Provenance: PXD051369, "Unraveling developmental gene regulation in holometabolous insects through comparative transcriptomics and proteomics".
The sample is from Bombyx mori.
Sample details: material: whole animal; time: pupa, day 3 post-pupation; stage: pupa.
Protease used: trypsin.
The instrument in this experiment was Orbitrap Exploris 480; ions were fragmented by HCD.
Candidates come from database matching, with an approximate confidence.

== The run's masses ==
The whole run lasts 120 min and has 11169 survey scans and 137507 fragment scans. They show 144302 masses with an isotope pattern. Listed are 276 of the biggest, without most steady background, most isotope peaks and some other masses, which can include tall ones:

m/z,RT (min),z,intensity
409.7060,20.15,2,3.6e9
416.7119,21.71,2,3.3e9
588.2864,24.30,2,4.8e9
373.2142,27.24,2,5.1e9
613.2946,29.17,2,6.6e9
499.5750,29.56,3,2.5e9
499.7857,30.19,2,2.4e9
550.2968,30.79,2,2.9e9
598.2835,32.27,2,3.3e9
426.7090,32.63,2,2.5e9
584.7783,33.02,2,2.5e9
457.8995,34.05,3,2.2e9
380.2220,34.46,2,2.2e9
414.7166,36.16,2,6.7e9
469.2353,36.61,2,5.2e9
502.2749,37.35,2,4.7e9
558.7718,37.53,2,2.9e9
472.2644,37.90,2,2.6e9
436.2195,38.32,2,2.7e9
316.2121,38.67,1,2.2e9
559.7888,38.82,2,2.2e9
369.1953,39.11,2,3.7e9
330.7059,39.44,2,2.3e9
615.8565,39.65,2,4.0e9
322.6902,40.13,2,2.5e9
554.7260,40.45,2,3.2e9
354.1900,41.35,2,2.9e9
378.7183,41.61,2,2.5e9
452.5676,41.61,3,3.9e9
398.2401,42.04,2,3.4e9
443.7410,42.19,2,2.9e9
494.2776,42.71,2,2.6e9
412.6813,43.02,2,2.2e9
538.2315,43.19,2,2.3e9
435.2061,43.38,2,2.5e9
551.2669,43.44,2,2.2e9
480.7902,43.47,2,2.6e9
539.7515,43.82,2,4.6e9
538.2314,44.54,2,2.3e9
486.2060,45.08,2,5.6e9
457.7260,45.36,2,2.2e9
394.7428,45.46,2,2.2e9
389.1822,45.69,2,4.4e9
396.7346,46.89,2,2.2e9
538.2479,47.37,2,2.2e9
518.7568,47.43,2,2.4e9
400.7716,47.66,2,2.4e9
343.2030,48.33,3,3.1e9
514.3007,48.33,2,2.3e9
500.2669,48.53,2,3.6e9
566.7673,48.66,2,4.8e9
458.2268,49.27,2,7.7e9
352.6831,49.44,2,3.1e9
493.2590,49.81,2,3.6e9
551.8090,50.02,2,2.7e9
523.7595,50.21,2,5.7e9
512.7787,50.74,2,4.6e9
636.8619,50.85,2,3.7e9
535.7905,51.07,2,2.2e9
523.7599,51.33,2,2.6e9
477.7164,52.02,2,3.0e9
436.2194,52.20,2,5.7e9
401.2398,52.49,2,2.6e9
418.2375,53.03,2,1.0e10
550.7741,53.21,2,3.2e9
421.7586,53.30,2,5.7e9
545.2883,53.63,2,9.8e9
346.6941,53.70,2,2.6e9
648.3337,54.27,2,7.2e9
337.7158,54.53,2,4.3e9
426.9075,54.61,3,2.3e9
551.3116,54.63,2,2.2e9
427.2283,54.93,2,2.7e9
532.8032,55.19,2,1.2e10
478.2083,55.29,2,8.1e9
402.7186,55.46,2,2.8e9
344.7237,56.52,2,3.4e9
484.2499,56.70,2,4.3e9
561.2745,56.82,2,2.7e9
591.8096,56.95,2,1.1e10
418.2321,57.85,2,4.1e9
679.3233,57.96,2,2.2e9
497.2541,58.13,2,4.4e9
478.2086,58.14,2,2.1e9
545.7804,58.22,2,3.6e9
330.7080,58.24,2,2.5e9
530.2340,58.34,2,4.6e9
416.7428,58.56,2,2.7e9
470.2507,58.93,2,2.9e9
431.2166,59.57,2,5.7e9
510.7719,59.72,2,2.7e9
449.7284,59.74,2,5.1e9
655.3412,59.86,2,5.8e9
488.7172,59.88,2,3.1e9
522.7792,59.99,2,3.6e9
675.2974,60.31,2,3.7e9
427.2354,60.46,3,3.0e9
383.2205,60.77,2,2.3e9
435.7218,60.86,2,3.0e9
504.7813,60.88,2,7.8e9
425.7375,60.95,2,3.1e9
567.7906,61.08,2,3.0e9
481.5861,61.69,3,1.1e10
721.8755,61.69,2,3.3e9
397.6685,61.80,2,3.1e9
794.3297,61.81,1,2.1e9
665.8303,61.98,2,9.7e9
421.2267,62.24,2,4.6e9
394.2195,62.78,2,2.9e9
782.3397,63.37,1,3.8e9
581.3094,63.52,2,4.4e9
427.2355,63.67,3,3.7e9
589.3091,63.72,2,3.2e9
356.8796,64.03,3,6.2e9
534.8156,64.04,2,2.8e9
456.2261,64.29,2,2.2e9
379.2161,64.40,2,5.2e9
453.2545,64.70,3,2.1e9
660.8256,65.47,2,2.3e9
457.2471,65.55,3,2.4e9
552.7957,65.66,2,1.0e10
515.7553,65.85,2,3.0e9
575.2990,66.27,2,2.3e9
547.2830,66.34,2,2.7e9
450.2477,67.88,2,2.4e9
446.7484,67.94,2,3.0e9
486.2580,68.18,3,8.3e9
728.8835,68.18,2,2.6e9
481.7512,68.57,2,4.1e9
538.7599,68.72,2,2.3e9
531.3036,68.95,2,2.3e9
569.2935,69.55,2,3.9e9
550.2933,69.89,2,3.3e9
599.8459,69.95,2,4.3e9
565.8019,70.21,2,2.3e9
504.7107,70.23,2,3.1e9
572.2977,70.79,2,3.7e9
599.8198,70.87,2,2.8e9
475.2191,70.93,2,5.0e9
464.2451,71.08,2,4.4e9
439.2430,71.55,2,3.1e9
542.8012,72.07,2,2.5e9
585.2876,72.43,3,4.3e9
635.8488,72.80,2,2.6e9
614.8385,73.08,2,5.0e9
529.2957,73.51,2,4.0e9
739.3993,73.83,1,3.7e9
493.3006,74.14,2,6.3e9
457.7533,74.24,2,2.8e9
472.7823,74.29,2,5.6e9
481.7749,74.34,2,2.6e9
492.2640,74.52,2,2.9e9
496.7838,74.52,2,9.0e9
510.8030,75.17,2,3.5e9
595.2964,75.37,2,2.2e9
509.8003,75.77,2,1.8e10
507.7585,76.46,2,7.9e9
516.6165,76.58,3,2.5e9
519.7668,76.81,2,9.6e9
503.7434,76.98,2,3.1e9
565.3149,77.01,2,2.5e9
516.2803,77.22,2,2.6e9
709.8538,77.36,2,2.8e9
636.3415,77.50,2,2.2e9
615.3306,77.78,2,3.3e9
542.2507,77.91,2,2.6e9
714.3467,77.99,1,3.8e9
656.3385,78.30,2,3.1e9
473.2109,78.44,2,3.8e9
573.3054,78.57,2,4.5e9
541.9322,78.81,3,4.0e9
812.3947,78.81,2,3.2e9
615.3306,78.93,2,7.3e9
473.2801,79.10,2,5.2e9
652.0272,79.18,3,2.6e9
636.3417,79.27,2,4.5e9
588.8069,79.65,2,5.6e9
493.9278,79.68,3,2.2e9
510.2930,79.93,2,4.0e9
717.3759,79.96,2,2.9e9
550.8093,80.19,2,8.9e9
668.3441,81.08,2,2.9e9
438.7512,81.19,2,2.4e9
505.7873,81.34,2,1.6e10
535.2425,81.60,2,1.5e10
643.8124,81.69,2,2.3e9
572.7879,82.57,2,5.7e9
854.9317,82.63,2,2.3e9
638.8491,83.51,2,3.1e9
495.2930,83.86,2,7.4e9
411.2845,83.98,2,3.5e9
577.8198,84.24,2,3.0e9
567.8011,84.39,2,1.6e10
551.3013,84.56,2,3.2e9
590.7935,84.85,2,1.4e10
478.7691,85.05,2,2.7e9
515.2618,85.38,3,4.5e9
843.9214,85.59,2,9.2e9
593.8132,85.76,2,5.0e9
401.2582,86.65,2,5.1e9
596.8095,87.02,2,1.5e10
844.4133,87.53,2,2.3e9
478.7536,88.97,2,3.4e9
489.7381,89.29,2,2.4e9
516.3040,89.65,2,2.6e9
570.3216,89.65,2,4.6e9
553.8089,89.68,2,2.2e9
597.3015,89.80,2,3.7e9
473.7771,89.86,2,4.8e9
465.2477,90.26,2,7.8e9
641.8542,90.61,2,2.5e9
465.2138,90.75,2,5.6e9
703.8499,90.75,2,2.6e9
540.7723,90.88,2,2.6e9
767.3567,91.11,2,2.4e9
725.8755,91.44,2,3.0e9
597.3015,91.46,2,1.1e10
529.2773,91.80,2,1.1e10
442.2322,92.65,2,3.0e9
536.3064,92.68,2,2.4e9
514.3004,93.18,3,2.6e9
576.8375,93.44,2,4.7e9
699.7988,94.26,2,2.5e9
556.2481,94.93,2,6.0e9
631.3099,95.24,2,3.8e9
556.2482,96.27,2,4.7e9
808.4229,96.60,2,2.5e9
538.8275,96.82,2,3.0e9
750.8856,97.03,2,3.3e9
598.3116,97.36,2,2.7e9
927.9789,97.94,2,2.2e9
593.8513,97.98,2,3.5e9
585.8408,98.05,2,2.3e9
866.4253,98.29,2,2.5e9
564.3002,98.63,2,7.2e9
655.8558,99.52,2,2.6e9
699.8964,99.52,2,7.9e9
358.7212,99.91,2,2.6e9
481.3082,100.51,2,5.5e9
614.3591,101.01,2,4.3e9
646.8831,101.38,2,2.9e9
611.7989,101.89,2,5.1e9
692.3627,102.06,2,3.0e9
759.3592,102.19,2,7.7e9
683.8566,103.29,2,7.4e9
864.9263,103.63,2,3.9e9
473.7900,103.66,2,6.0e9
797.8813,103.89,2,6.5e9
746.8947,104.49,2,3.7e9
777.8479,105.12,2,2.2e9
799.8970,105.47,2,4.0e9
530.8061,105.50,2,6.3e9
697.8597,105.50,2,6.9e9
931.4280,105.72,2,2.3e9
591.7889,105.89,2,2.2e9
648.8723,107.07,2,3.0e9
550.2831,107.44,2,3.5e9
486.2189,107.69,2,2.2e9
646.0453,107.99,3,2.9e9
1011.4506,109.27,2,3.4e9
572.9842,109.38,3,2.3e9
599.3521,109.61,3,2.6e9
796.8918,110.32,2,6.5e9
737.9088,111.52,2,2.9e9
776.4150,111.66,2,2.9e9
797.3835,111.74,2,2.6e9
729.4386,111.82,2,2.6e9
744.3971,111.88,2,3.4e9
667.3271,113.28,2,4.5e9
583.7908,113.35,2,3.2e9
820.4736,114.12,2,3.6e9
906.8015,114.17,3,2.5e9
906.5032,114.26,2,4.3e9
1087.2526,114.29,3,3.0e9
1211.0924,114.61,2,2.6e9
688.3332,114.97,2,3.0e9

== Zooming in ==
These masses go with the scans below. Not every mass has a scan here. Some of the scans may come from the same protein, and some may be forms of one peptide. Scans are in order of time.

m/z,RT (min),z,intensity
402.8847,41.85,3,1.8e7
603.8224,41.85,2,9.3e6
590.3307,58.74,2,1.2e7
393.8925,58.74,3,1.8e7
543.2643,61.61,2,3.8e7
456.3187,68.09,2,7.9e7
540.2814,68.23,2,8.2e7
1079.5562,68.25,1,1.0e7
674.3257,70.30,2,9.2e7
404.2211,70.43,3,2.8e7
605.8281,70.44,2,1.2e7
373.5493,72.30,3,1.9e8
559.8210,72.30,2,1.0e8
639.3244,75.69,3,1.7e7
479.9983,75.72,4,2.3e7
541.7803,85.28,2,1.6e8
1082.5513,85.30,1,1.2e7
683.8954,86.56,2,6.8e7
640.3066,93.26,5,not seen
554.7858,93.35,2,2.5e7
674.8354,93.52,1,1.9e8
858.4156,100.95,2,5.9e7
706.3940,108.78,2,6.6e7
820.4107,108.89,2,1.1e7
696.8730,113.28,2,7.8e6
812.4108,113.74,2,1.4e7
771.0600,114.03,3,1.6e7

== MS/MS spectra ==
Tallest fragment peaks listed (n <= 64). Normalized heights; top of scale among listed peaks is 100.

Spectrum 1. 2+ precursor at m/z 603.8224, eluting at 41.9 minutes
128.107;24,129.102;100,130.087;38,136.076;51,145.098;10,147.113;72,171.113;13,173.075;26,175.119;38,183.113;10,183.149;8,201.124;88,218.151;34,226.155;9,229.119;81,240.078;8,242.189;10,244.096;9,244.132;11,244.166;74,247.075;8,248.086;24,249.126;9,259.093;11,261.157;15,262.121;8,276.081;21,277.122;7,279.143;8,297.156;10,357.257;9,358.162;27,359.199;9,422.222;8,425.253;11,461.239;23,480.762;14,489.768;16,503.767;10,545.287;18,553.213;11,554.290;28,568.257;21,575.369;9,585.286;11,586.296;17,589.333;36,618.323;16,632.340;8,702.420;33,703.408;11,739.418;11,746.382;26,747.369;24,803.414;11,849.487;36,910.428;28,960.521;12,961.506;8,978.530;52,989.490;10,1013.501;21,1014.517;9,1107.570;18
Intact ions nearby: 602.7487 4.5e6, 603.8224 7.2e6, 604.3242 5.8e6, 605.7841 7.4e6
Best match: VEEFLKNEAK (99%)
Source protein: 6-phosphogluconate dehydrogenase, decarboxylating (733113, Q1HPX8)
Peaks accounted for: {"129.102": "y1-H2O", "201.124": "a2", "229.119": "b2", "147.113": "y1", "978.530": "y8", "130.087": "y1-NH3", "589.333": "y5", "849.487": "y7", "218.151": "y2", "702.420": "y6", "554.290": "y9++", "358.162": "b3", "461.239": "y4", "1107.570": "y9", "545.287": "y9-H2O++", "618.323": "b5", "489.768": "y8++", "480.762": "y8-H2O++", "960.521": "y8-H2O", "259.093": "internal-EE", "242.189": "internal-LK", "989.490": "b8", "244.096": "internal-NE", "249.126": "internal-EF-CO", "422.222": "b7-NH3++", "961.506": "y8-NH3", "277.122": "internal-EF"}

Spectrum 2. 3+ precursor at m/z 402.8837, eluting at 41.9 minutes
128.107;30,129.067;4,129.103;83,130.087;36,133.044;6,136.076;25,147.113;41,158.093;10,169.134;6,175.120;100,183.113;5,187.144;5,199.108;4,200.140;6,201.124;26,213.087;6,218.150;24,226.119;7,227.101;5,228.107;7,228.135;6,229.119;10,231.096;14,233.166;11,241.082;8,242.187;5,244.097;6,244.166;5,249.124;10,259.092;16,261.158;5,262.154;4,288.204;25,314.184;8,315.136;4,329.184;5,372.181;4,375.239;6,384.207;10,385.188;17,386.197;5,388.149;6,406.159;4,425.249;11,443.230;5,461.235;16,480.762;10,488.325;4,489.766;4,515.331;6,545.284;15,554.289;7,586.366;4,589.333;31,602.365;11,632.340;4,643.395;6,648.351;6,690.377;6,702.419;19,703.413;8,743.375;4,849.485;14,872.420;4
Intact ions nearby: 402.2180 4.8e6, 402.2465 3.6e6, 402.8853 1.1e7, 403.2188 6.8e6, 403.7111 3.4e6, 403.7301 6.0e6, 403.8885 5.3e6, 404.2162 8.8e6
Same neutral mass as scan 1, in a different charge state and at about the same time. Shared peaks include scan 1's y1, y2, y4, y5, y6, y7, y8++ and y9++.
Best match: VEEFLKNEAK (99%)
Source protein: 6-phosphogluconate dehydrogenase, decarboxylating (733113, Q1HPX8)
Peaks accounted for: {"129.103": "y1-H2O", "147.113": "y1", "130.087": "y1-NH3", "589.333": "y5", "201.124": "a2", "218.150": "y2", "702.419": "y6", "461.235": "y4", "545.284": "y9-H2O++", "849.485": "y7", "425.249": "y7++", "480.762": "y8-H2O++", "229.119": "b2", "554.289": "y9++", "200.140": "y2-H2O", "388.149": "internal-EEF-H2O", "329.184": "y3-H2O", "443.230": "y4-H2O", "406.159": "internal-EEF", "489.766": "y8++"}

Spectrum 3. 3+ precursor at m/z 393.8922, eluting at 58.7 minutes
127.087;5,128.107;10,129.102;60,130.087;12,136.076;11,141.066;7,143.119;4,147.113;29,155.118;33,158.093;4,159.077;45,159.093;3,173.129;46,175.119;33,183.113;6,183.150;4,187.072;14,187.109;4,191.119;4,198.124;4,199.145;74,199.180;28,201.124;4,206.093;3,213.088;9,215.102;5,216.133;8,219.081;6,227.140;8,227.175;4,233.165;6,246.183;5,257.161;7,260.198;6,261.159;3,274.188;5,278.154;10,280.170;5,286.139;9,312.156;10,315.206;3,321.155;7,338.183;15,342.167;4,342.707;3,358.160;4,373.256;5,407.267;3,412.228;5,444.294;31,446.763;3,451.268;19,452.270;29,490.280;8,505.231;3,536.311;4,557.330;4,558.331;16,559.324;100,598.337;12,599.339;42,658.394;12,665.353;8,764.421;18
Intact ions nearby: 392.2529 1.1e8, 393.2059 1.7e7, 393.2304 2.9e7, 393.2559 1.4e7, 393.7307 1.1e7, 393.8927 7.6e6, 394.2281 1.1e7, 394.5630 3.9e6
Best match: TVSKVEEFLK (99%)
Source protein: 6-phosphogluconate dehydrogenase, decarboxylating (733113, Q1HPX8)
Peaks accounted for: {"129.102": "y1-H2O", "173.129": "a2", "147.113": "y1", "764.421": "y6", "130.087": "y1-NH3", "665.353": "y5", "490.280": "y8++", "183.113": "b2-H2O", "260.198": "y2", "536.311": "y4", "201.124": "b2", "407.267": "y3", "446.763": "y7++"}

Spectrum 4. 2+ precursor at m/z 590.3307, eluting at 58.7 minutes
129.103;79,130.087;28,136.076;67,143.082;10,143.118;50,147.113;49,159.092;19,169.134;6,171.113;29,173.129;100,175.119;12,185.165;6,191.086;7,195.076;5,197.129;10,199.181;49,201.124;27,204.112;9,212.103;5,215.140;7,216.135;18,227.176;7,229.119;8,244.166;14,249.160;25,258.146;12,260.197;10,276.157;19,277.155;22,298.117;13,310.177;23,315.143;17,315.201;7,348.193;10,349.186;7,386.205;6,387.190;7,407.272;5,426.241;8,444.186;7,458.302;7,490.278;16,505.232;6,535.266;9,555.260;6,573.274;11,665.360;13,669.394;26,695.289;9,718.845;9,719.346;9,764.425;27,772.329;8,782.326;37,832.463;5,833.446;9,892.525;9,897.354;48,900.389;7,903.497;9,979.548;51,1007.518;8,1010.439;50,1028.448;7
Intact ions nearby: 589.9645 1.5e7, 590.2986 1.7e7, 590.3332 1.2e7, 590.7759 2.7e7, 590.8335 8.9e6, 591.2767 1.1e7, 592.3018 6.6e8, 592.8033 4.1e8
Same neutral mass as scan 3, in a different charge state and at about the same time. Shared peaks include scan 3's b2, y1, y2, y3, y5, y6 and y8++.
Best match: TVSKVEEFLK (90%)
Source protein: 6-phosphogluconate dehydrogenase, decarboxylating (733113, Q1HPX8)
Peaks accounted for: {"173.129": "a2", "129.103": "y1-H2O", "979.548": "y8", "147.113": "y1", "130.087": "y1-NH3", "201.124": "b2", "764.425": "y6", "249.160": "b5-H2O++", "490.278": "y8++", "665.360": "y5", "260.197": "y2", "892.525": "y7", "315.201": "internal-VSK", "505.232": "internal-VEEF", "407.272": "y3"}
Likely co-fragmented peptide: LYAYPVTQPK, charge 2, m/z 590.32; its peaks: y2 244.166, b2 277.155, b3 348.193, y6 669.394, y7 832.463, y8 903.497

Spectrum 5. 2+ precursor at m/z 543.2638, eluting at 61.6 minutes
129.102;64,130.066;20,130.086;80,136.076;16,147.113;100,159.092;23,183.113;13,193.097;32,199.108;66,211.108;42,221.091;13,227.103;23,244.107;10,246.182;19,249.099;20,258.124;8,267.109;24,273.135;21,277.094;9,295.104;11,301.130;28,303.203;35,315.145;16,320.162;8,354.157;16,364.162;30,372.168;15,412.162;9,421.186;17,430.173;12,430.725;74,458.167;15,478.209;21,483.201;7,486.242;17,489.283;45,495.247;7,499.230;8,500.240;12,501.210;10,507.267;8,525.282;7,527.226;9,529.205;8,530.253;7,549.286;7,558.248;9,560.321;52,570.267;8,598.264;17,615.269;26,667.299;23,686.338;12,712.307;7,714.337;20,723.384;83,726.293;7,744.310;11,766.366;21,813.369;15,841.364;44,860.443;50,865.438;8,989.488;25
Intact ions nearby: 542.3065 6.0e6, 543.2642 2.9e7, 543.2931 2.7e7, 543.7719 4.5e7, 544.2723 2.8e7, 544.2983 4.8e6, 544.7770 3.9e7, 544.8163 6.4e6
Best match: GYVVC[Carbamidomethyl]AFNR (90%)
Source protein: 6-phosphogluconate dehydrogenase, decarboxylating (733113, Q1HPX8)
Peaks accounted for: {"193.097": "a2", "667.299": "y5", "766.366": "y6", "136.076": "Imm-Y", "221.091": "b2", "320.162": "b3", "865.438": "y7", "507.267": "y4"}

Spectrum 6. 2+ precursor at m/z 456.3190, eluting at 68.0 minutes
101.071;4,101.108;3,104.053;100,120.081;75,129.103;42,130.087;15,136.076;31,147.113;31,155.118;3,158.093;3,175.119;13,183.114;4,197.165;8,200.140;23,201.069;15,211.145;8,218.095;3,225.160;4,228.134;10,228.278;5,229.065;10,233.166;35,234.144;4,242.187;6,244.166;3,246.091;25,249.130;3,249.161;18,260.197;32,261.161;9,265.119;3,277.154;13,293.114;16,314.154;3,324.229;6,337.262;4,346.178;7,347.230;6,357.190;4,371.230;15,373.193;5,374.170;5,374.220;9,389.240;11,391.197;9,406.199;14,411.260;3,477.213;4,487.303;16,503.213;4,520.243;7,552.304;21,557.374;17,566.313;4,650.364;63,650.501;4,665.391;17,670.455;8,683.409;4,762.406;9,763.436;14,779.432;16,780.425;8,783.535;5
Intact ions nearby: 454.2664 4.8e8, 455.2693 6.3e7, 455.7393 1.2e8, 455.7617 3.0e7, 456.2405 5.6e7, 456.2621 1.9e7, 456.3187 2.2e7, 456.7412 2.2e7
Best match: KLIPLLSK (90%)
Source protein: 6-phosphogluconate dehydrogenase, decarboxylating (733113, Q1HPX8)
Peaks accounted for: {"129.103": "y1-H2O", "147.113": "y1", "557.374": "y5", "130.087": "y1-NH3", "670.455": "y6", "242.187": "b2", "347.230": "y3", "783.535": "y7", "337.262": "b3-H2O", "234.144": "y2", "225.160": "b2-NH3", "101.108": "a1"}
Likely co-fragmented peptide: MNLYELK, charge 2, m/z 455.74; its peaks: b2 246.091, y2 260.197, y3 389.240, y4 552.304, y5 665.391, y6 779.432

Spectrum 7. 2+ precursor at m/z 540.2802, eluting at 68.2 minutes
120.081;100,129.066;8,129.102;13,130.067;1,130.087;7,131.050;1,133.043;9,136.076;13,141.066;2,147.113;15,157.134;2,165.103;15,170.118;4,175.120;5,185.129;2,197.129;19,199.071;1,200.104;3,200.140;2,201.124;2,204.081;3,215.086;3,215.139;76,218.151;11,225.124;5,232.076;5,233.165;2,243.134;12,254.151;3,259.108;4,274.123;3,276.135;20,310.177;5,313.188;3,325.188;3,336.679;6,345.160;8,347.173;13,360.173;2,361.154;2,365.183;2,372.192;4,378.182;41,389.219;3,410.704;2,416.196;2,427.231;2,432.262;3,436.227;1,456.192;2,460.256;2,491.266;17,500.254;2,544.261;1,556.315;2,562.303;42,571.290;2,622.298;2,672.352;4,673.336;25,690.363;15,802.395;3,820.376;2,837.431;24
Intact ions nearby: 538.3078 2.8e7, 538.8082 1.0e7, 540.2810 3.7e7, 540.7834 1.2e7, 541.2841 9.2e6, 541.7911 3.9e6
Best match: EIFQAIC[Carbamidomethyl]AK (99%)
Source protein: 6-phosphogluconate dehydrogenase, decarboxylating (733113, Q1HPX8)
Peaks accounted for: {"120.081": "Imm-F", "215.139": "a2", "562.303": "y5", "378.182": "y3", "673.336": "y6-NH3", "837.431": "y7", "276.135": "internal-FQ", "491.266": "y4", "147.113": "y1", "690.363": "y6", "129.102": "y1-H2O", "347.173": "internal-FQA", "243.134": "b2", "218.151": "y2", "133.043": "Imm-C(cam)", "345.160": "internal-AIC[Carbamidomethyl]", "130.087": "y1-NH3", "225.124": "b2-H2O", "232.076": "internal-C[Carbamidomethyl]A", "372.192": "b3-H2O", "313.188": "internal-QAI", "204.081": "internal-C[Carbamidomethyl]A-CO", "274.123": "internal-IC[Carbamidomethyl]", "200.104": "internal-QA", "389.219": "internal-IFQ", "460.256": "internal-IFQA", "410.704": "y7-NH3++", "360.173": "y3-H2O", "361.154": "y3-NH3", "416.196": "internal-AIC[Carbamidomethyl]A", "185.129": "internal-AI", "200.140": "y2-H2O", "157.134": "internal-AI-CO", "571.290": "b5-H2O", "500.254": "b4-H2O", "201.124": "y2-NH3"}

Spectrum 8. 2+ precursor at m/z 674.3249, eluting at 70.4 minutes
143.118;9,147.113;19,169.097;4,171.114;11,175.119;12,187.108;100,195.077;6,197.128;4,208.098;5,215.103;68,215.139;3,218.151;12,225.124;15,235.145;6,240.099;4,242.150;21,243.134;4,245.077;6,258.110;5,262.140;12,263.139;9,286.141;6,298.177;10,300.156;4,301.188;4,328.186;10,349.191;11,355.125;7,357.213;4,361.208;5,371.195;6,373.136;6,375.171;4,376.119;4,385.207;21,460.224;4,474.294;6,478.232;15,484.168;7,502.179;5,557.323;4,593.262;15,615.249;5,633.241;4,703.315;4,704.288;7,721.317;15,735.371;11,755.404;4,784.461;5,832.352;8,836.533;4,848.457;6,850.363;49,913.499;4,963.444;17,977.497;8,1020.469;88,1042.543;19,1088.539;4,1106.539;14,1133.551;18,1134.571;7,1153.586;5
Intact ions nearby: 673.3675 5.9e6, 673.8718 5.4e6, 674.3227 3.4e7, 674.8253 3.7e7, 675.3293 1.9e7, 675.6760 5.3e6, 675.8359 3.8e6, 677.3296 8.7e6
Best match: DVIGIEQDEMAK (99%)
Source protein: 6-phosphogluconate dehydrogenase, decarboxylating (733113, Q1HPX8)
Peaks accounted for: {"187.108": "a2", "1020.469": "y9", "215.103": "b2", "850.363": "y7", "385.207": "b4", "147.113": "y1", "1133.551": "y10", "963.444": "y8", "478.232": "y4", "721.317": "y6", "593.262": "y5", "225.124": "internal-IE-H2O", "218.151": "y2", "171.114": "internal-IG", "349.191": "y3", "328.186": "b3", "143.118": "internal-IG-CO", "832.352": "y7-H2O", "704.288": "y6-NH3", "355.125": "internal-EQD-H2O", "371.195": "internal-IEQ", "245.077": "internal-DE", "373.136": "internal-EQD", "258.110": "internal-EQ", "502.179": "internal-EQDE", "376.119": "internal-DEM", "243.134": "internal-IE", "703.315": "y6-H2O", "240.099": "internal-EQ-H2O", "755.404": "b7", "460.224": "y4-H2O", "300.156": "internal-GIE", "357.213": "a4", "215.139": "internal-IE-CO"}

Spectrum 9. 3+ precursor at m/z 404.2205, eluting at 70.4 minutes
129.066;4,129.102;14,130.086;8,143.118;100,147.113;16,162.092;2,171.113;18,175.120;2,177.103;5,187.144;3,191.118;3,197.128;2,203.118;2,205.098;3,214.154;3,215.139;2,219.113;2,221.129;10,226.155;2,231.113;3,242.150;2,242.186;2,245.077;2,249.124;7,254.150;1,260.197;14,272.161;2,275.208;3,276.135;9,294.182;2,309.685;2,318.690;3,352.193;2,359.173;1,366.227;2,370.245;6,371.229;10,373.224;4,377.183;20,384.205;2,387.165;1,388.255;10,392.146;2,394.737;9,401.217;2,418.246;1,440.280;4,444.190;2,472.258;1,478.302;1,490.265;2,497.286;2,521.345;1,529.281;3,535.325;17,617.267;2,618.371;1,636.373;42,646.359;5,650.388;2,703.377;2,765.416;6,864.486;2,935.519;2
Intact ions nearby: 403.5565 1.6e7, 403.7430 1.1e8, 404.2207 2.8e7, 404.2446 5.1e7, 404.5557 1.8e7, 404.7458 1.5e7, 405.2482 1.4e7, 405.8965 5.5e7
Best match: AGFAVDEFVKK (90%)
Source protein: 6-phosphogluconate dehydrogenase, decarboxylating (733113, Q1HPX8)
Peaks accounted for: {"147.113": "y1", "129.102": "y1-H2O", "276.135": "b3", "130.086": "y1-NH3", "765.416": "y6", "129.066": "b2", "275.208": "y2", "650.388": "y5", "864.486": "y7", "935.519": "y8", "521.345": "y4"}

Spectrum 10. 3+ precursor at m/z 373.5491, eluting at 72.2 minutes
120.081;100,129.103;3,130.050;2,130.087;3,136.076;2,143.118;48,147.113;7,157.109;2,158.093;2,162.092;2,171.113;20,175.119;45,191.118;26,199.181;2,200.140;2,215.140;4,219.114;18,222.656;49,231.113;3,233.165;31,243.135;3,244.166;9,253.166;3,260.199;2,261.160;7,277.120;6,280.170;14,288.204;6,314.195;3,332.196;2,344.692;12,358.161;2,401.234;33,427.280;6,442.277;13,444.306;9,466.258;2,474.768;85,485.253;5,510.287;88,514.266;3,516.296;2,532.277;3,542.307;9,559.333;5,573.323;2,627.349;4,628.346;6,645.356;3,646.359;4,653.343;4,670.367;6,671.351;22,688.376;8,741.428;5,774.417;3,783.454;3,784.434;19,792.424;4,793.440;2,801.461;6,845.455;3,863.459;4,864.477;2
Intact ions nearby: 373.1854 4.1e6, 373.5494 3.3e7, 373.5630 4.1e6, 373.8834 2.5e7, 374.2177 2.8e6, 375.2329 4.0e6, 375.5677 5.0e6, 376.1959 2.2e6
Best match: VAFLEDLRR (99%)
Source protein: 6-phosphogluconate dehydrogenase, decarboxylating (733113, Q1HPX8)
Peaks accounted for: {"120.081": "Imm-F", "510.287": "y8++", "474.768": "y7++", "222.656": "y3++", "143.118": "a2", "175.119": "y1", "401.234": "y6++", "233.165": "internal-FL-CO", "191.118": "internal-AF-CO", "671.351": "y5-NH3", "171.113": "b2", "784.434": "y6-NH3", "219.114": "internal-AF", "280.170": "y4++", "344.692": "y5++", "444.306": "y3", "688.376": "y5", "261.160": "internal-FL", "427.280": "y3-NH3", "801.461": "y6", "670.367": "y5-H2O", "559.333": "y4", "215.140": "internal-LE-CO", "243.135": "internal-LE", "514.266": "internal-EDLR", "314.195": "y2-NH3", "783.454": "y6-H2O", "332.196": "internal-AFL", "466.258": "y7-NH3++", "358.161": "internal-LED", "158.093": "y1-NH3", "157.109": "y1-H2O"}

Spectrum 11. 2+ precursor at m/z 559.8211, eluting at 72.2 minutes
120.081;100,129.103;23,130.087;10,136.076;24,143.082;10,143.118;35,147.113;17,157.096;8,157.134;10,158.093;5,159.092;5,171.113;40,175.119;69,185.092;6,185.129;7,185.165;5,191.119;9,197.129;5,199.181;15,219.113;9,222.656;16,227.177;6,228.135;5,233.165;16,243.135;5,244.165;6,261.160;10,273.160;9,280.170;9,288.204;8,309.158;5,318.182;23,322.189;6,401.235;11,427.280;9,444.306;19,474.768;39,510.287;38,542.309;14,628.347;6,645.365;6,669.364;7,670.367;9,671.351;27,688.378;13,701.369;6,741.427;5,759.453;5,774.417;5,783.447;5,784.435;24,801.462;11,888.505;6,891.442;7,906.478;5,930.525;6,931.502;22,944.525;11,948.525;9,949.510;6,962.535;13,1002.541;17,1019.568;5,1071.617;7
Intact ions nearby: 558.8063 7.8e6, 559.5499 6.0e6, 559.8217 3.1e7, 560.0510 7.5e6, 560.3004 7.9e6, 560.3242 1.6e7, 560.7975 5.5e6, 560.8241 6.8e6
The same neutral mass as scan 10, in a different charge state and at about the same time. The peaks in common include that scan's y1, y3, y4++, y5, y6, y6++, y7++ and y8++.
Best match: VAFLEDLRR (98%)
Source protein: 6-phosphogluconate dehydrogenase, decarboxylating (733113, Q1HPX8)
Peaks accounted for: {"120.081": "Imm-F", "175.119": "y1", "171.113": "b2", "474.768": "y7++", "510.287": "y8++", "143.118": "a2", "671.351": "y5-NH3", "784.435": "y6-NH3", "318.182": "b3", "931.502": "y7-NH3", "444.306": "y3", "1002.541": "y8-NH3", "233.165": "internal-FL-CO", "542.309": "y4-NH3", "688.378": "y5", "401.235": "y6++", "944.525": "b8", "801.462": "y6", "261.160": "internal-FL", "191.119": "internal-AF-CO", "670.367": "y5-H2O", "948.525": "y7", "219.113": "internal-AF", "427.280": "y3-NH3", "280.170": "y4++", "930.525": "y7-H2O", "158.093": "y1-NH3", "783.447": "y6-H2O", "243.135": "internal-LE", "1019.568": "y8"}

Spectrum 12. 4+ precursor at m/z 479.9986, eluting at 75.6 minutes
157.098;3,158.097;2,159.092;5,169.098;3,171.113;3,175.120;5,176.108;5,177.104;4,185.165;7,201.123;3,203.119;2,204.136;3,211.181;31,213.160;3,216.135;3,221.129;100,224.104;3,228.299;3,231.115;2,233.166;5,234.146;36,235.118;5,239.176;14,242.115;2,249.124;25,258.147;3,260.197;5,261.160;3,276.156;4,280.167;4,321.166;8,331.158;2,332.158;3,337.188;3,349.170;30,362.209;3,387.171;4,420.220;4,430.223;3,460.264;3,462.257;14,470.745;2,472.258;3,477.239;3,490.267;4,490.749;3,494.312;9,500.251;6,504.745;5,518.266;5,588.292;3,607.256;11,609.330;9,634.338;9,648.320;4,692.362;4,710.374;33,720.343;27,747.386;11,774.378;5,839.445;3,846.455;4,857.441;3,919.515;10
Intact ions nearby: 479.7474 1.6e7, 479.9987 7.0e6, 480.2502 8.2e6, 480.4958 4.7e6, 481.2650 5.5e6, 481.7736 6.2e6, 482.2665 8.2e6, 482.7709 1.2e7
Best match: YGPSLMPGGHPAAWPHIK selected as M+1 (80%)
Source protein: 6-phosphogluconate dehydrogenase, decarboxylating (733113, Q1HPX8), if the peptide is right
Peaks accounted for: {"919.515": "y8", "494.312": "y4", "634.338": "y12++", "500.251": "b5-H2O", "260.197": "y2", "159.092": "Imm-W", "518.266": "b5", "490.267": "a5", "387.171": "b4-H2O", "460.264": "y8++", "839.445": "y16-H2O++"}

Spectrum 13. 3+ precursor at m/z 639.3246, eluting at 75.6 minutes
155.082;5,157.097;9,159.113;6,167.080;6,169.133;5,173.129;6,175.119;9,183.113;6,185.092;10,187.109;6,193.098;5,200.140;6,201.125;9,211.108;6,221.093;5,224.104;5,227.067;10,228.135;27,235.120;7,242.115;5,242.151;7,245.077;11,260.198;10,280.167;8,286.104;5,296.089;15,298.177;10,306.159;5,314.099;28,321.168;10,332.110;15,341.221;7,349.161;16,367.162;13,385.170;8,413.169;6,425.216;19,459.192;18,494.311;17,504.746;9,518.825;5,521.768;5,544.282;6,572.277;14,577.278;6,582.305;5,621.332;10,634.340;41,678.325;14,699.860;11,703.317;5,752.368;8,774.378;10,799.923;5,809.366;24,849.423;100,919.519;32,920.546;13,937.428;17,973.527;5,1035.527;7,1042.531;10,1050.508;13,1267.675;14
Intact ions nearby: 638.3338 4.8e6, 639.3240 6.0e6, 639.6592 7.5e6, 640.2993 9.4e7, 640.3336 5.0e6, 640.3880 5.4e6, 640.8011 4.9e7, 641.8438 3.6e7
Best match: YGPSLMPGGHPAAWPHIK (90%)
Source protein: 6-phosphogluconate dehydrogenase, decarboxylating (733113, Q1HPX8)
Peaks accounted for: {"634.340": "y12++", "919.519": "y8", "494.311": "y4", "1267.675": "y12", "699.860": "y13++", "260.198": "y2", "799.923": "y15++", "221.093": "b2", "193.098": "a2"}
Likely co-fragmented peptide: EDSVPMTEIMK, charge 2, m/z 640.30; its peaks: b2 245.077, b3 332.110, y5 621.332, y6 752.368, y7 849.423, y9 1035.527

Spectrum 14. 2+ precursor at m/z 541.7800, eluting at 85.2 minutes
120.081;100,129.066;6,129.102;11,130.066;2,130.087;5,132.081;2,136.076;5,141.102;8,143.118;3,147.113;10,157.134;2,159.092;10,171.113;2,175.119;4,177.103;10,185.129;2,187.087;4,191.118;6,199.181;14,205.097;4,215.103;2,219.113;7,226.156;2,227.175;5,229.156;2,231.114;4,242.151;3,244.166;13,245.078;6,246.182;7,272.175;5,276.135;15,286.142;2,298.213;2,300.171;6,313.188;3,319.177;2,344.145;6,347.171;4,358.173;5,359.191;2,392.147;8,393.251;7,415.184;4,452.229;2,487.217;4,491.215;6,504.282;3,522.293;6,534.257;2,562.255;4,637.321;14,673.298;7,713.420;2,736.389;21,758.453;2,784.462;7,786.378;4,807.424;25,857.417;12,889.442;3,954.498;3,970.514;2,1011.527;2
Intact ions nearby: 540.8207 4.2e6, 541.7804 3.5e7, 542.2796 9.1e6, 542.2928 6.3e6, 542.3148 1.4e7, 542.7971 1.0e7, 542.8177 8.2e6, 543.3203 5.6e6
Against scan 9, this peptide measures about 128.09 Da lighter. Recurring here: scan 9's b2, b3 and y1. Moved by the same mass: that scan's y4 to 393.251 (y3 here), y5 to 522.293 (y4 here), y6 to 637.321 (y5 here), y7 to 736.389 (y6 here), y8 to 807.424 (y7 here).
Best match: AGFAVDEFVK (99%)
Source protein: 6-phosphogluconate dehydrogenase, decarboxylating (733113, Q1HPX8)
Peaks accounted for: {"120.081": "Imm-F", "807.424": "y7", "736.389": "y6", "276.135": "b3", "637.321": "y5", "129.102": "y1-H2O", "177.103": "internal-GF-CO", "147.113": "y1", "392.147": "internal-DEF", "393.251": "y3", "246.182": "y2", "219.113": "internal-FA", "191.118": "internal-FA-CO", "245.078": "internal-DE", "129.066": "b2", "491.215": "internal-VDEF", "522.293": "y4", "344.145": "internal-VDE", "130.087": "y1-NH3", "205.097": "internal-GF", "415.184": "internal-AVDE", "347.171": "b4", "143.118": "internal-AV-CO", "954.498": "y8", "504.282": "y4-H2O", "215.103": "internal-VD", "319.177": "a4", "229.156": "y2-NH3", "1011.527": "y9", "286.142": "internal-AVD", "171.113": "internal-AV"}

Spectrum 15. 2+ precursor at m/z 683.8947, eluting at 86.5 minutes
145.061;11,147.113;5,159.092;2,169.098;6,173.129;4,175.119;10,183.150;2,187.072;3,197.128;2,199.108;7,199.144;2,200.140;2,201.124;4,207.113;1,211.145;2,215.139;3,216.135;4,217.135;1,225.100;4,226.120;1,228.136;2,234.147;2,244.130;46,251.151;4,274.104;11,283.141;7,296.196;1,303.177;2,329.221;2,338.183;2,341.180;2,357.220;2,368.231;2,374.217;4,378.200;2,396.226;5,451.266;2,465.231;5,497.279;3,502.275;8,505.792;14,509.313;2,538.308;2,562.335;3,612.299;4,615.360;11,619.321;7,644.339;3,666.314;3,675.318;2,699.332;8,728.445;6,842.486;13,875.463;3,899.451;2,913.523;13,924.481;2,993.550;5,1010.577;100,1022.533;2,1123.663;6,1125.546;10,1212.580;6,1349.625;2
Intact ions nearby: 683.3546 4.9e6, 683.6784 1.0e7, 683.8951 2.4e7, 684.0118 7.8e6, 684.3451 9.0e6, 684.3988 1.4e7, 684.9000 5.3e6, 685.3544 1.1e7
Best match: SGVLPANLLQAQR (99%)
Source protein: 6-phosphogluconate dehydrogenase, decarboxylating (733113, Q1HPX8)
Peaks accounted for: {"1010.577": "y9", "244.130": "b3", "505.792": "y9++", "913.523": "y8", "842.486": "y7", "615.360": "y5", "145.061": "b2", "175.119": "y1", "502.275": "y4", "283.141": "internal-PAN", "169.098": "internal-PA", "728.445": "y6", "1123.663": "y10", "396.226": "internal-LPAN", "993.550": "y9-NH3", "374.217": "y3", "216.135": "a3", "497.279": "y9-NH3++", "562.335": "y10++", "509.313": "internal-PANLL", "303.177": "y2", "228.136": "internal-NL", "183.150": "internal-LP-CO", "211.145": "internal-LP", "200.140": "internal-NL-CO", "226.120": "b3-H2O"}

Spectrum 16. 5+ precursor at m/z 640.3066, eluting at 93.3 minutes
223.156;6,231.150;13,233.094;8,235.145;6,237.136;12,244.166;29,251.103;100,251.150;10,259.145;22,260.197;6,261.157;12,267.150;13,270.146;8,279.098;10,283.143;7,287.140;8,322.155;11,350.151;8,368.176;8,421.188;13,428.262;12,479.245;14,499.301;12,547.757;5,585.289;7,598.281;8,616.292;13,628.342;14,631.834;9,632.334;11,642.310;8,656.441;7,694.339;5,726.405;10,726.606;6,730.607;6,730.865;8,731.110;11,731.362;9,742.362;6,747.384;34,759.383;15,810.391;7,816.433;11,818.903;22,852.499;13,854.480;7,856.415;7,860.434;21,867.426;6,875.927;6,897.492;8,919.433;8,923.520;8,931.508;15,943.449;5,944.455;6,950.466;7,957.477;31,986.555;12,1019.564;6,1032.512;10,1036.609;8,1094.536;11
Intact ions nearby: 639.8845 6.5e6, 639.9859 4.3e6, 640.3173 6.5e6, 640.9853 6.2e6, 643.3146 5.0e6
Best match: DYFGAHTYELLHNPGQFIHTNWTGHGGK (90%)
Source protein: 6-phosphogluconate dehydrogenase, decarboxylating (733113, Q1HPX8)
Peaks accounted for: {"251.103": "a2", "818.903": "y15++", "261.157": "y3", "279.098": "b2", "856.415": "y8", "283.143": "internal-PGQ", "810.391": "y15-NH3++", "944.455": "y17++", "875.927": "y16++", "742.362": "y7", "547.757": "y10++"}
Likely co-fragmented peptide: VHMFTPFTPTMEAPGVR, charge 3, m/z 639.99; its peaks: b2 237.136, b3 368.176, y4 428.262, y5 499.301, b5 616.292, y6 628.342, y7 759.383, y8 860.434, y9 957.477

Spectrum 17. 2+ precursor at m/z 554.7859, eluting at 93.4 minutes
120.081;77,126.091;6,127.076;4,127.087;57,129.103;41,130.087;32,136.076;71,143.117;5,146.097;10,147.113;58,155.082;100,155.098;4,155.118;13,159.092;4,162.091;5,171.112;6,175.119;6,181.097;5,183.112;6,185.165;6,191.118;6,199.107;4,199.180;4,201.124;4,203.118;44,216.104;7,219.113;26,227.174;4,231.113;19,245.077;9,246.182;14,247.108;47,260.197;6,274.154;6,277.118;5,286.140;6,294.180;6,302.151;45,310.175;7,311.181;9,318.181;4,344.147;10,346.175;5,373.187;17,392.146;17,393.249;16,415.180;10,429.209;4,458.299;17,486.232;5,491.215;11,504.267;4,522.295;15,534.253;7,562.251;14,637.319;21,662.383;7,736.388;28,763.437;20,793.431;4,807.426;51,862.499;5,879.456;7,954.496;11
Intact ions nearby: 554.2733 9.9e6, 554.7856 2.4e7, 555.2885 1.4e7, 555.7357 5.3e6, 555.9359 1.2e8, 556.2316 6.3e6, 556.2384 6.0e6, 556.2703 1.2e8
Compared with scan 14, the neutral mass is about 26.01 Da heavier. Recurring here: scan 14's y1, y2, y3, y4, y5, y6, y7 and y8. Shifted by that mass: that scan's b2 to 155.082, b3 to 302.151, b4 to 373.187.
Best match: [Delta:H(2)C(2)]-AGFAVDEFVK (90%)
Source protein: 6-phosphogluconate dehydrogenase, decarboxylating (733113, Q1HPX8)
Peaks accounted for: {"155.082": "b2", "120.081": "Imm-F", "147.113": "y1", "127.087": "a2", "807.426": "y7", "302.151": "b3", "129.103": "y1-H2O", "130.087": "y1-NH3", "736.388": "y6", "219.113": "internal-FA", "637.319": "y5", "373.187": "b4", "392.146": "internal-DEF", "393.249": "y3", "522.295": "y4", "246.182": "y2", "954.496": "y8", "491.215": "internal-VDEF", "344.147": "internal-VDE", "415.180": "internal-AVDE", "245.077": "internal-DE", "171.112": "internal-AV", "274.154": "a3", "286.140": "internal-AVD", "191.118": "internal-FA-CO", "277.118": "internal-EF", "143.117": "internal-AV-CO", "318.181": "internal-FAV"}

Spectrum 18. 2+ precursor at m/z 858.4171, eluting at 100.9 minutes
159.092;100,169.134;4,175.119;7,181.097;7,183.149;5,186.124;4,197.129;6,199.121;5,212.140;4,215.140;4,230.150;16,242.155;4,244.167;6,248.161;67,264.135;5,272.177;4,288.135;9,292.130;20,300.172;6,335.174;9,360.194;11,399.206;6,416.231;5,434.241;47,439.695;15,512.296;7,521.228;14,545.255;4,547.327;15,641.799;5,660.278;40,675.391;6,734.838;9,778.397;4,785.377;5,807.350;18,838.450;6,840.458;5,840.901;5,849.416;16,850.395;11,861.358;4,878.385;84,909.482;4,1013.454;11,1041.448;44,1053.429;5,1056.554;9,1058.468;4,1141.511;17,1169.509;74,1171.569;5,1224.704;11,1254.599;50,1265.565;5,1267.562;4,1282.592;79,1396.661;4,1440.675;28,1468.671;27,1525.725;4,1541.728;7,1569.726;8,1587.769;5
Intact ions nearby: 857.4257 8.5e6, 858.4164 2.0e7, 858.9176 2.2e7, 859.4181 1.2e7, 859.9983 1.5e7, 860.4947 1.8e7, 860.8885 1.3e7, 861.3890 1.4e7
Best match: none found

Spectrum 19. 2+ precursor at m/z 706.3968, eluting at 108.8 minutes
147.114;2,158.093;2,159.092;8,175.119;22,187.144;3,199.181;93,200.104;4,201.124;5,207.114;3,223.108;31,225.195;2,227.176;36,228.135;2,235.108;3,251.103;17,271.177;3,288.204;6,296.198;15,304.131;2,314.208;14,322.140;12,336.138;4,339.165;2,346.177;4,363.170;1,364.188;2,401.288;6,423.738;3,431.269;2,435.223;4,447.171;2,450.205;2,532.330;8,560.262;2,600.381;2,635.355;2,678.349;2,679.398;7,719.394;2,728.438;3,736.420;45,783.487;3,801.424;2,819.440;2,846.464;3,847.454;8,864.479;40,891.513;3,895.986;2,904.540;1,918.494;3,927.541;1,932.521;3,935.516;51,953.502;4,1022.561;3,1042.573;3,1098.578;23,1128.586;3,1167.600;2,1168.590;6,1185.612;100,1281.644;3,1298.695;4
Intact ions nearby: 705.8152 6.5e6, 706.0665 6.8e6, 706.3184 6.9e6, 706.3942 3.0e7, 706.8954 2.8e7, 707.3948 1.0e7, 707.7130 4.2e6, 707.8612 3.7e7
Best match: LISYAQGFMLLR (90%)
Source protein: 6-phosphogluconate dehydrogenase, decarboxylating (733113, Q1HPX8)
Peaks accounted for: {"1185.612": "y10", "199.181": "a2", "935.516": "y8", "736.420": "y6", "864.479": "y7", "227.176": "b2", "223.108": "internal-SY-CO", "1098.578": "y9", "175.119": "y1", "251.103": "internal-SY", "296.198": "b3-H2O", "314.208": "b3", "322.140": "internal-SYA", "847.454": "y7-NH3", "532.330": "y4", "679.398": "y5", "401.288": "y3", "288.204": "y2", "1168.590": "y10-NH3", "201.124": "internal-IS", "435.223": "internal-ISYA", "200.104": "internal-AQ", "346.177": "internal-ISY-H2O", "1298.695": "y11", "336.138": "internal-GFM", "235.108": "internal-YA", "207.114": "internal-YA-CO", "918.494": "y8-NH3", "271.177": "y2-NH3", "1167.600": "y10-H2O", "158.093": "y1-NH3", "364.188": "internal-ISY", "304.131": "internal-SYA-H2O", "719.394": "y6-NH3", "363.170": "internal-YAQ"}

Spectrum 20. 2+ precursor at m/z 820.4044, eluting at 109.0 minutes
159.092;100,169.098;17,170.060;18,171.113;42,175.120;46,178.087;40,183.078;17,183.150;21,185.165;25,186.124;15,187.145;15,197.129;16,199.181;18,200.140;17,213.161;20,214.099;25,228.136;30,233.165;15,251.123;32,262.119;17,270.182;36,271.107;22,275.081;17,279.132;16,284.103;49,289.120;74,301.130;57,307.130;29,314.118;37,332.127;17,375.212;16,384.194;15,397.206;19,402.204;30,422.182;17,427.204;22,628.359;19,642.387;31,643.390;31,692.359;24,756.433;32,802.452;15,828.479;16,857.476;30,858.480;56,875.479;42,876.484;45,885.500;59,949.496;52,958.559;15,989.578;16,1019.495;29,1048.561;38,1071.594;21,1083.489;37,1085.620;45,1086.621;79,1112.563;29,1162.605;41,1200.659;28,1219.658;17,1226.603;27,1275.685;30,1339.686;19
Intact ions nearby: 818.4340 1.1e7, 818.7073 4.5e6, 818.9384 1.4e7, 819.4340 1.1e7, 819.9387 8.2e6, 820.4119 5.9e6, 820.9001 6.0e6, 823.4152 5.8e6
Best match: WNLNYGSIALM[Oxidation]WR (99%)
Source protein: 6-phosphogluconate dehydrogenase, decarboxylating (733113, Q1HPX8)
Peaks accounted for: {"159.092": "Imm-W", "885.500": "y8-CH4SO", "301.130": "b2", "949.496": "y8", "284.103": "b2-NH3", "175.120": "y1", "1162.605": "y10-CH4SO", "1048.561": "y9-CH4SO", "1275.685": "y11-CH4SO", "1112.563": "y9", "1019.495": "b9", "1226.603": "y10", "692.359": "y5", "628.359": "y5-CH4SO", "1339.686": "y11", "828.479": "y7-CH4SO"}

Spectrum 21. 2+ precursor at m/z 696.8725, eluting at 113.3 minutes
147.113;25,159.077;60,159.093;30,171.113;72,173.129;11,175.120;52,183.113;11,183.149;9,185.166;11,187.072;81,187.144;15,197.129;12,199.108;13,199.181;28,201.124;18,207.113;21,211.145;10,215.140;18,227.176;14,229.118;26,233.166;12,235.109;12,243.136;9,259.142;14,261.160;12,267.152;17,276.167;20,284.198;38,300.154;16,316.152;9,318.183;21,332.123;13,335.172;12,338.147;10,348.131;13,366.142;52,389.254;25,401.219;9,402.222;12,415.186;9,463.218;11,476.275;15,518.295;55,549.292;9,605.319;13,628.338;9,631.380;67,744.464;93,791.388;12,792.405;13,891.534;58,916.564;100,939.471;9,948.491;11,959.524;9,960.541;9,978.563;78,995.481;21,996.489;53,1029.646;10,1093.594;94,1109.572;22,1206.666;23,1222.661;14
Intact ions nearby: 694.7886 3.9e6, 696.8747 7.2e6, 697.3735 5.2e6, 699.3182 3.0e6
Best match: GELDSFLIEITR (99%)
Source protein: 6-phosphogluconate dehydrogenase, decarboxylating (733113, Q1HPX8)
Peaks accounted for: {"1093.594": "y9", "744.464": "y6", "187.072": "b2", "978.563": "y8", "631.380": "y5", "159.077": "a2", "891.534": "y7", "518.295": "y4", "175.120": "y1", "199.181": "internal-LI-CO", "229.118": "internal-LD", "389.254": "y3", "1206.666": "y10", "207.113": "internal-SF-CO", "276.167": "y2", "201.124": "internal-LD-CO", "215.140": "internal-IT", "300.154": "b3", "187.144": "internal-IT-CO", "227.176": "internal-LI", "259.142": "y2-NH3", "233.166": "internal-FL-CO", "261.160": "internal-FL", "235.109": "internal-SF", "197.129": "internal-IT-H2O", "463.218": "internal-LDSF", "243.136": "internal-EL", "316.152": "internal-LDS", "415.186": "b4"}

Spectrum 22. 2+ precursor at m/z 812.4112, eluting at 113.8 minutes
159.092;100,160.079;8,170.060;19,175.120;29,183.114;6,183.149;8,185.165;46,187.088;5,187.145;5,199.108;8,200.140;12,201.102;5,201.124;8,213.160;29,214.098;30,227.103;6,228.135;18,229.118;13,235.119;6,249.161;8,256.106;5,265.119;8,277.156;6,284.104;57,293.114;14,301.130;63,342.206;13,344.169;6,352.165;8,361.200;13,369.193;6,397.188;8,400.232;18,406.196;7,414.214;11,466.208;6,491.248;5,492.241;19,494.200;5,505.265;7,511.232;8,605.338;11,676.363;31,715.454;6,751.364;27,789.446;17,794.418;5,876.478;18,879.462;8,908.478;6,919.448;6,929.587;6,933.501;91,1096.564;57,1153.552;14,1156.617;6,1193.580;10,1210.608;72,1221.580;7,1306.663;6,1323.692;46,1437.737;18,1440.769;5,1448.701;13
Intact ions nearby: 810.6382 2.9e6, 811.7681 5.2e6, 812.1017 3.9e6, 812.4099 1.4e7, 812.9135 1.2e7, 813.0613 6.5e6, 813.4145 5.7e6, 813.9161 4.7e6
Compared with scan 20, the neutral mass is about 15.99 Da lighter. Shared peaks include that scan's b2 and y1. Shifted by that mass: that scan's y5 to 676.363, y8 to 933.501, y9 to 1096.564, y10 to 1210.608, y11 to 1323.692.
Best match: WNLNYGSIALMWR (99%)
Source protein: 6-phosphogluconate dehydrogenase, decarboxylating (733113, Q1HPX8)
Peaks accounted for: {"159.092": "Imm-W", "933.501": "y8", "1210.608": "y10", "301.130": "b2", "1096.564": "y9", "284.104": "b2-NH3", "1323.692": "y11", "676.363": "y5", "175.120": "y1", "492.241": "y3", "228.135": "internal-NL", "876.478": "y7", "1437.737": "y12", "789.446": "y6", "361.200": "y2", "200.140": "internal-NL-CO", "414.214": "b3", "1193.580": "y10-NH3", "511.232": "b4-NH3", "201.124": "internal-SI", "397.188": "b3-NH3", "1306.663": "y11-NH3", "183.114": "internal-SI-H2O", "344.169": "y2-NH3"}

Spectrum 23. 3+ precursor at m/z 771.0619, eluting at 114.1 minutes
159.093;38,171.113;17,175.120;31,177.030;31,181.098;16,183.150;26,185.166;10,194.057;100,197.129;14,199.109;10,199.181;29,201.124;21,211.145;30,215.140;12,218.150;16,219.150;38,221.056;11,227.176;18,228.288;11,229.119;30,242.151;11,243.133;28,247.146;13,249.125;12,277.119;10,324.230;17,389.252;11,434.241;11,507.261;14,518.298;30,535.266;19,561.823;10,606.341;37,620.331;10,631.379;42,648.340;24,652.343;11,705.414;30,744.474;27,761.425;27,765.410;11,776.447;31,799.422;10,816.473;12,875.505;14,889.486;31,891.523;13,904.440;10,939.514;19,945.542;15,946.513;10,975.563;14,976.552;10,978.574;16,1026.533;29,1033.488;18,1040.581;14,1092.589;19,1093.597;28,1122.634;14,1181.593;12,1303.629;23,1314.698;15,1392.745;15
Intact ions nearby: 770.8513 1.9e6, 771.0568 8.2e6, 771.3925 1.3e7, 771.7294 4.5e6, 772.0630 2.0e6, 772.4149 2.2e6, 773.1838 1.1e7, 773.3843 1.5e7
Against scan 21, the neutral mass is about 918.43 Da heavier. Shared peaks include that scan's y1, y3, y4, y5, y6, y7, y8 and y9.
Best match: VFDEWNKGELDSFLIEITR (99%)
Source protein: 6-phosphogluconate dehydrogenase, decarboxylating (733113, Q1HPX8)
Peaks accounted for: {"631.379": "y5", "159.093": "Imm-W", "219.150": "a2", "175.120": "y1", "518.298": "y4", "1093.597": "y9", "744.474": "y6", "978.574": "y8", "1392.745": "y12", "891.523": "y7", "247.146": "b2", "389.252": "y3"}

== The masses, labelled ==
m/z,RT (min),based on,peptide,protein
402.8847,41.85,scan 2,VEEFLKNEAK,"6-phosphogluconate dehydrogenase, decarboxylating (Q1HPX8)"
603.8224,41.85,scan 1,VEEFLKNEAK,"6-phosphogluconate dehydrogenase, decarboxylating (Q1HPX8)"
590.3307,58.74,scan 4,TVSKVEEFLK,"6-phosphogluconate dehydrogenase, decarboxylating (Q1HPX8)"
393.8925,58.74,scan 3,TVSKVEEFLK,"6-phosphogluconate dehydrogenase, decarboxylating (Q1HPX8)"
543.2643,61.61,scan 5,GYVVC[Carbamidomethyl]AFNR,"6-phosphogluconate dehydrogenase, decarboxylating (Q1HPX8)"
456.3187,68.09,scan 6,KLIPLLSK,"6-phosphogluconate dehydrogenase, decarboxylating (Q1HPX8)"
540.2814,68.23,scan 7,EIFQAIC[Carbamidomethyl]AK,"6-phosphogluconate dehydrogenase, decarboxylating (Q1HPX8)"
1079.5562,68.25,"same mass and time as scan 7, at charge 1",EIFQAIC[Carbamidomethyl]AK,"6-phosphogluconate dehydrogenase, decarboxylating (Q1HPX8)"
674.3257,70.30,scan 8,DVIGIEQDEMAK,"6-phosphogluconate dehydrogenase, decarboxylating (Q1HPX8)"
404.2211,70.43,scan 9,AGFAVDEFVKK,"6-phosphogluconate dehydrogenase, decarboxylating (Q1HPX8)"
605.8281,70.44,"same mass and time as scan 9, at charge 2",AGFAVDEFVKK,"6-phosphogluconate dehydrogenase, decarboxylating (Q1HPX8)"
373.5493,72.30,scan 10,VAFLEDLRR,"6-phosphogluconate dehydrogenase, decarboxylating (Q1HPX8)"
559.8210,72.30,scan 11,VAFLEDLRR,"6-phosphogluconate dehydrogenase, decarboxylating (Q1HPX8)"
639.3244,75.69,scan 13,YGPSLMPGGHPAAWPHIK,"6-phosphogluconate dehydrogenase, decarboxylating (Q1HPX8)"
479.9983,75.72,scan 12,YGPSLMPGGHPAAWPHIK selected as M+1 (uncertain),"6-phosphogluconate dehydrogenase, decarboxylating (Q1HPX8), if the peptide is right"
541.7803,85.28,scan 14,AGFAVDEFVK,"6-phosphogluconate dehydrogenase, decarboxylating (Q1HPX8)"
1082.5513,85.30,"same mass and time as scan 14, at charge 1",AGFAVDEFVK,"6-phosphogluconate dehydrogenase, decarboxylating (Q1HPX8)"
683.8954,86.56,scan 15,SGVLPANLLQAQR,"6-phosphogluconate dehydrogenase, decarboxylating (Q1HPX8)"
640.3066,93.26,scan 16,DYFGAHTYELLHNPGQFIHTNWTGHGGK,"6-phosphogluconate dehydrogenase, decarboxylating (Q1HPX8)"
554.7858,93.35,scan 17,[Delta:H(2)C(2)]-AGFAVDEFVK,"6-phosphogluconate dehydrogenase, decarboxylating (Q1HPX8)"
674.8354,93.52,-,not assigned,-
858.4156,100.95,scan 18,not assigned,-
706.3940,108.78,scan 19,LISYAQGFMLLR,"6-phosphogluconate dehydrogenase, decarboxylating (Q1HPX8)"
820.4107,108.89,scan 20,WNLNYGSIALM[Oxidation]WR,"6-phosphogluconate dehydrogenase, decarboxylating (Q1HPX8)"
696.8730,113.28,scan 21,GELDSFLIEITR,"6-phosphogluconate dehydrogenase, decarboxylating (Q1HPX8)"
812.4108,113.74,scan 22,WNLNYGSIALMWR,"6-phosphogluconate dehydrogenase, decarboxylating (Q1HPX8)"
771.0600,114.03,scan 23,VFDEWNKGELDSFLIEITR,"6-phosphogluconate dehydrogenase, decarboxylating (Q1HPX8)"

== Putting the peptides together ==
- Scans 1, 2, 3, 4, 5, 6, 7, 8, 9, 10, 11, 13, 14, 15, 16, 17, 19, 20, 21, 22 and 23: 16 peptides of 6-phosphogluconate dehydrogenase, decarboxylating (733113, Q1HPX8). These scans cover residues 28-50, 79-96, 139-165, 208-238, 317-325, 332-343, 351-363 and 435-475 of its 483 residues. Scan 12 may belong here too.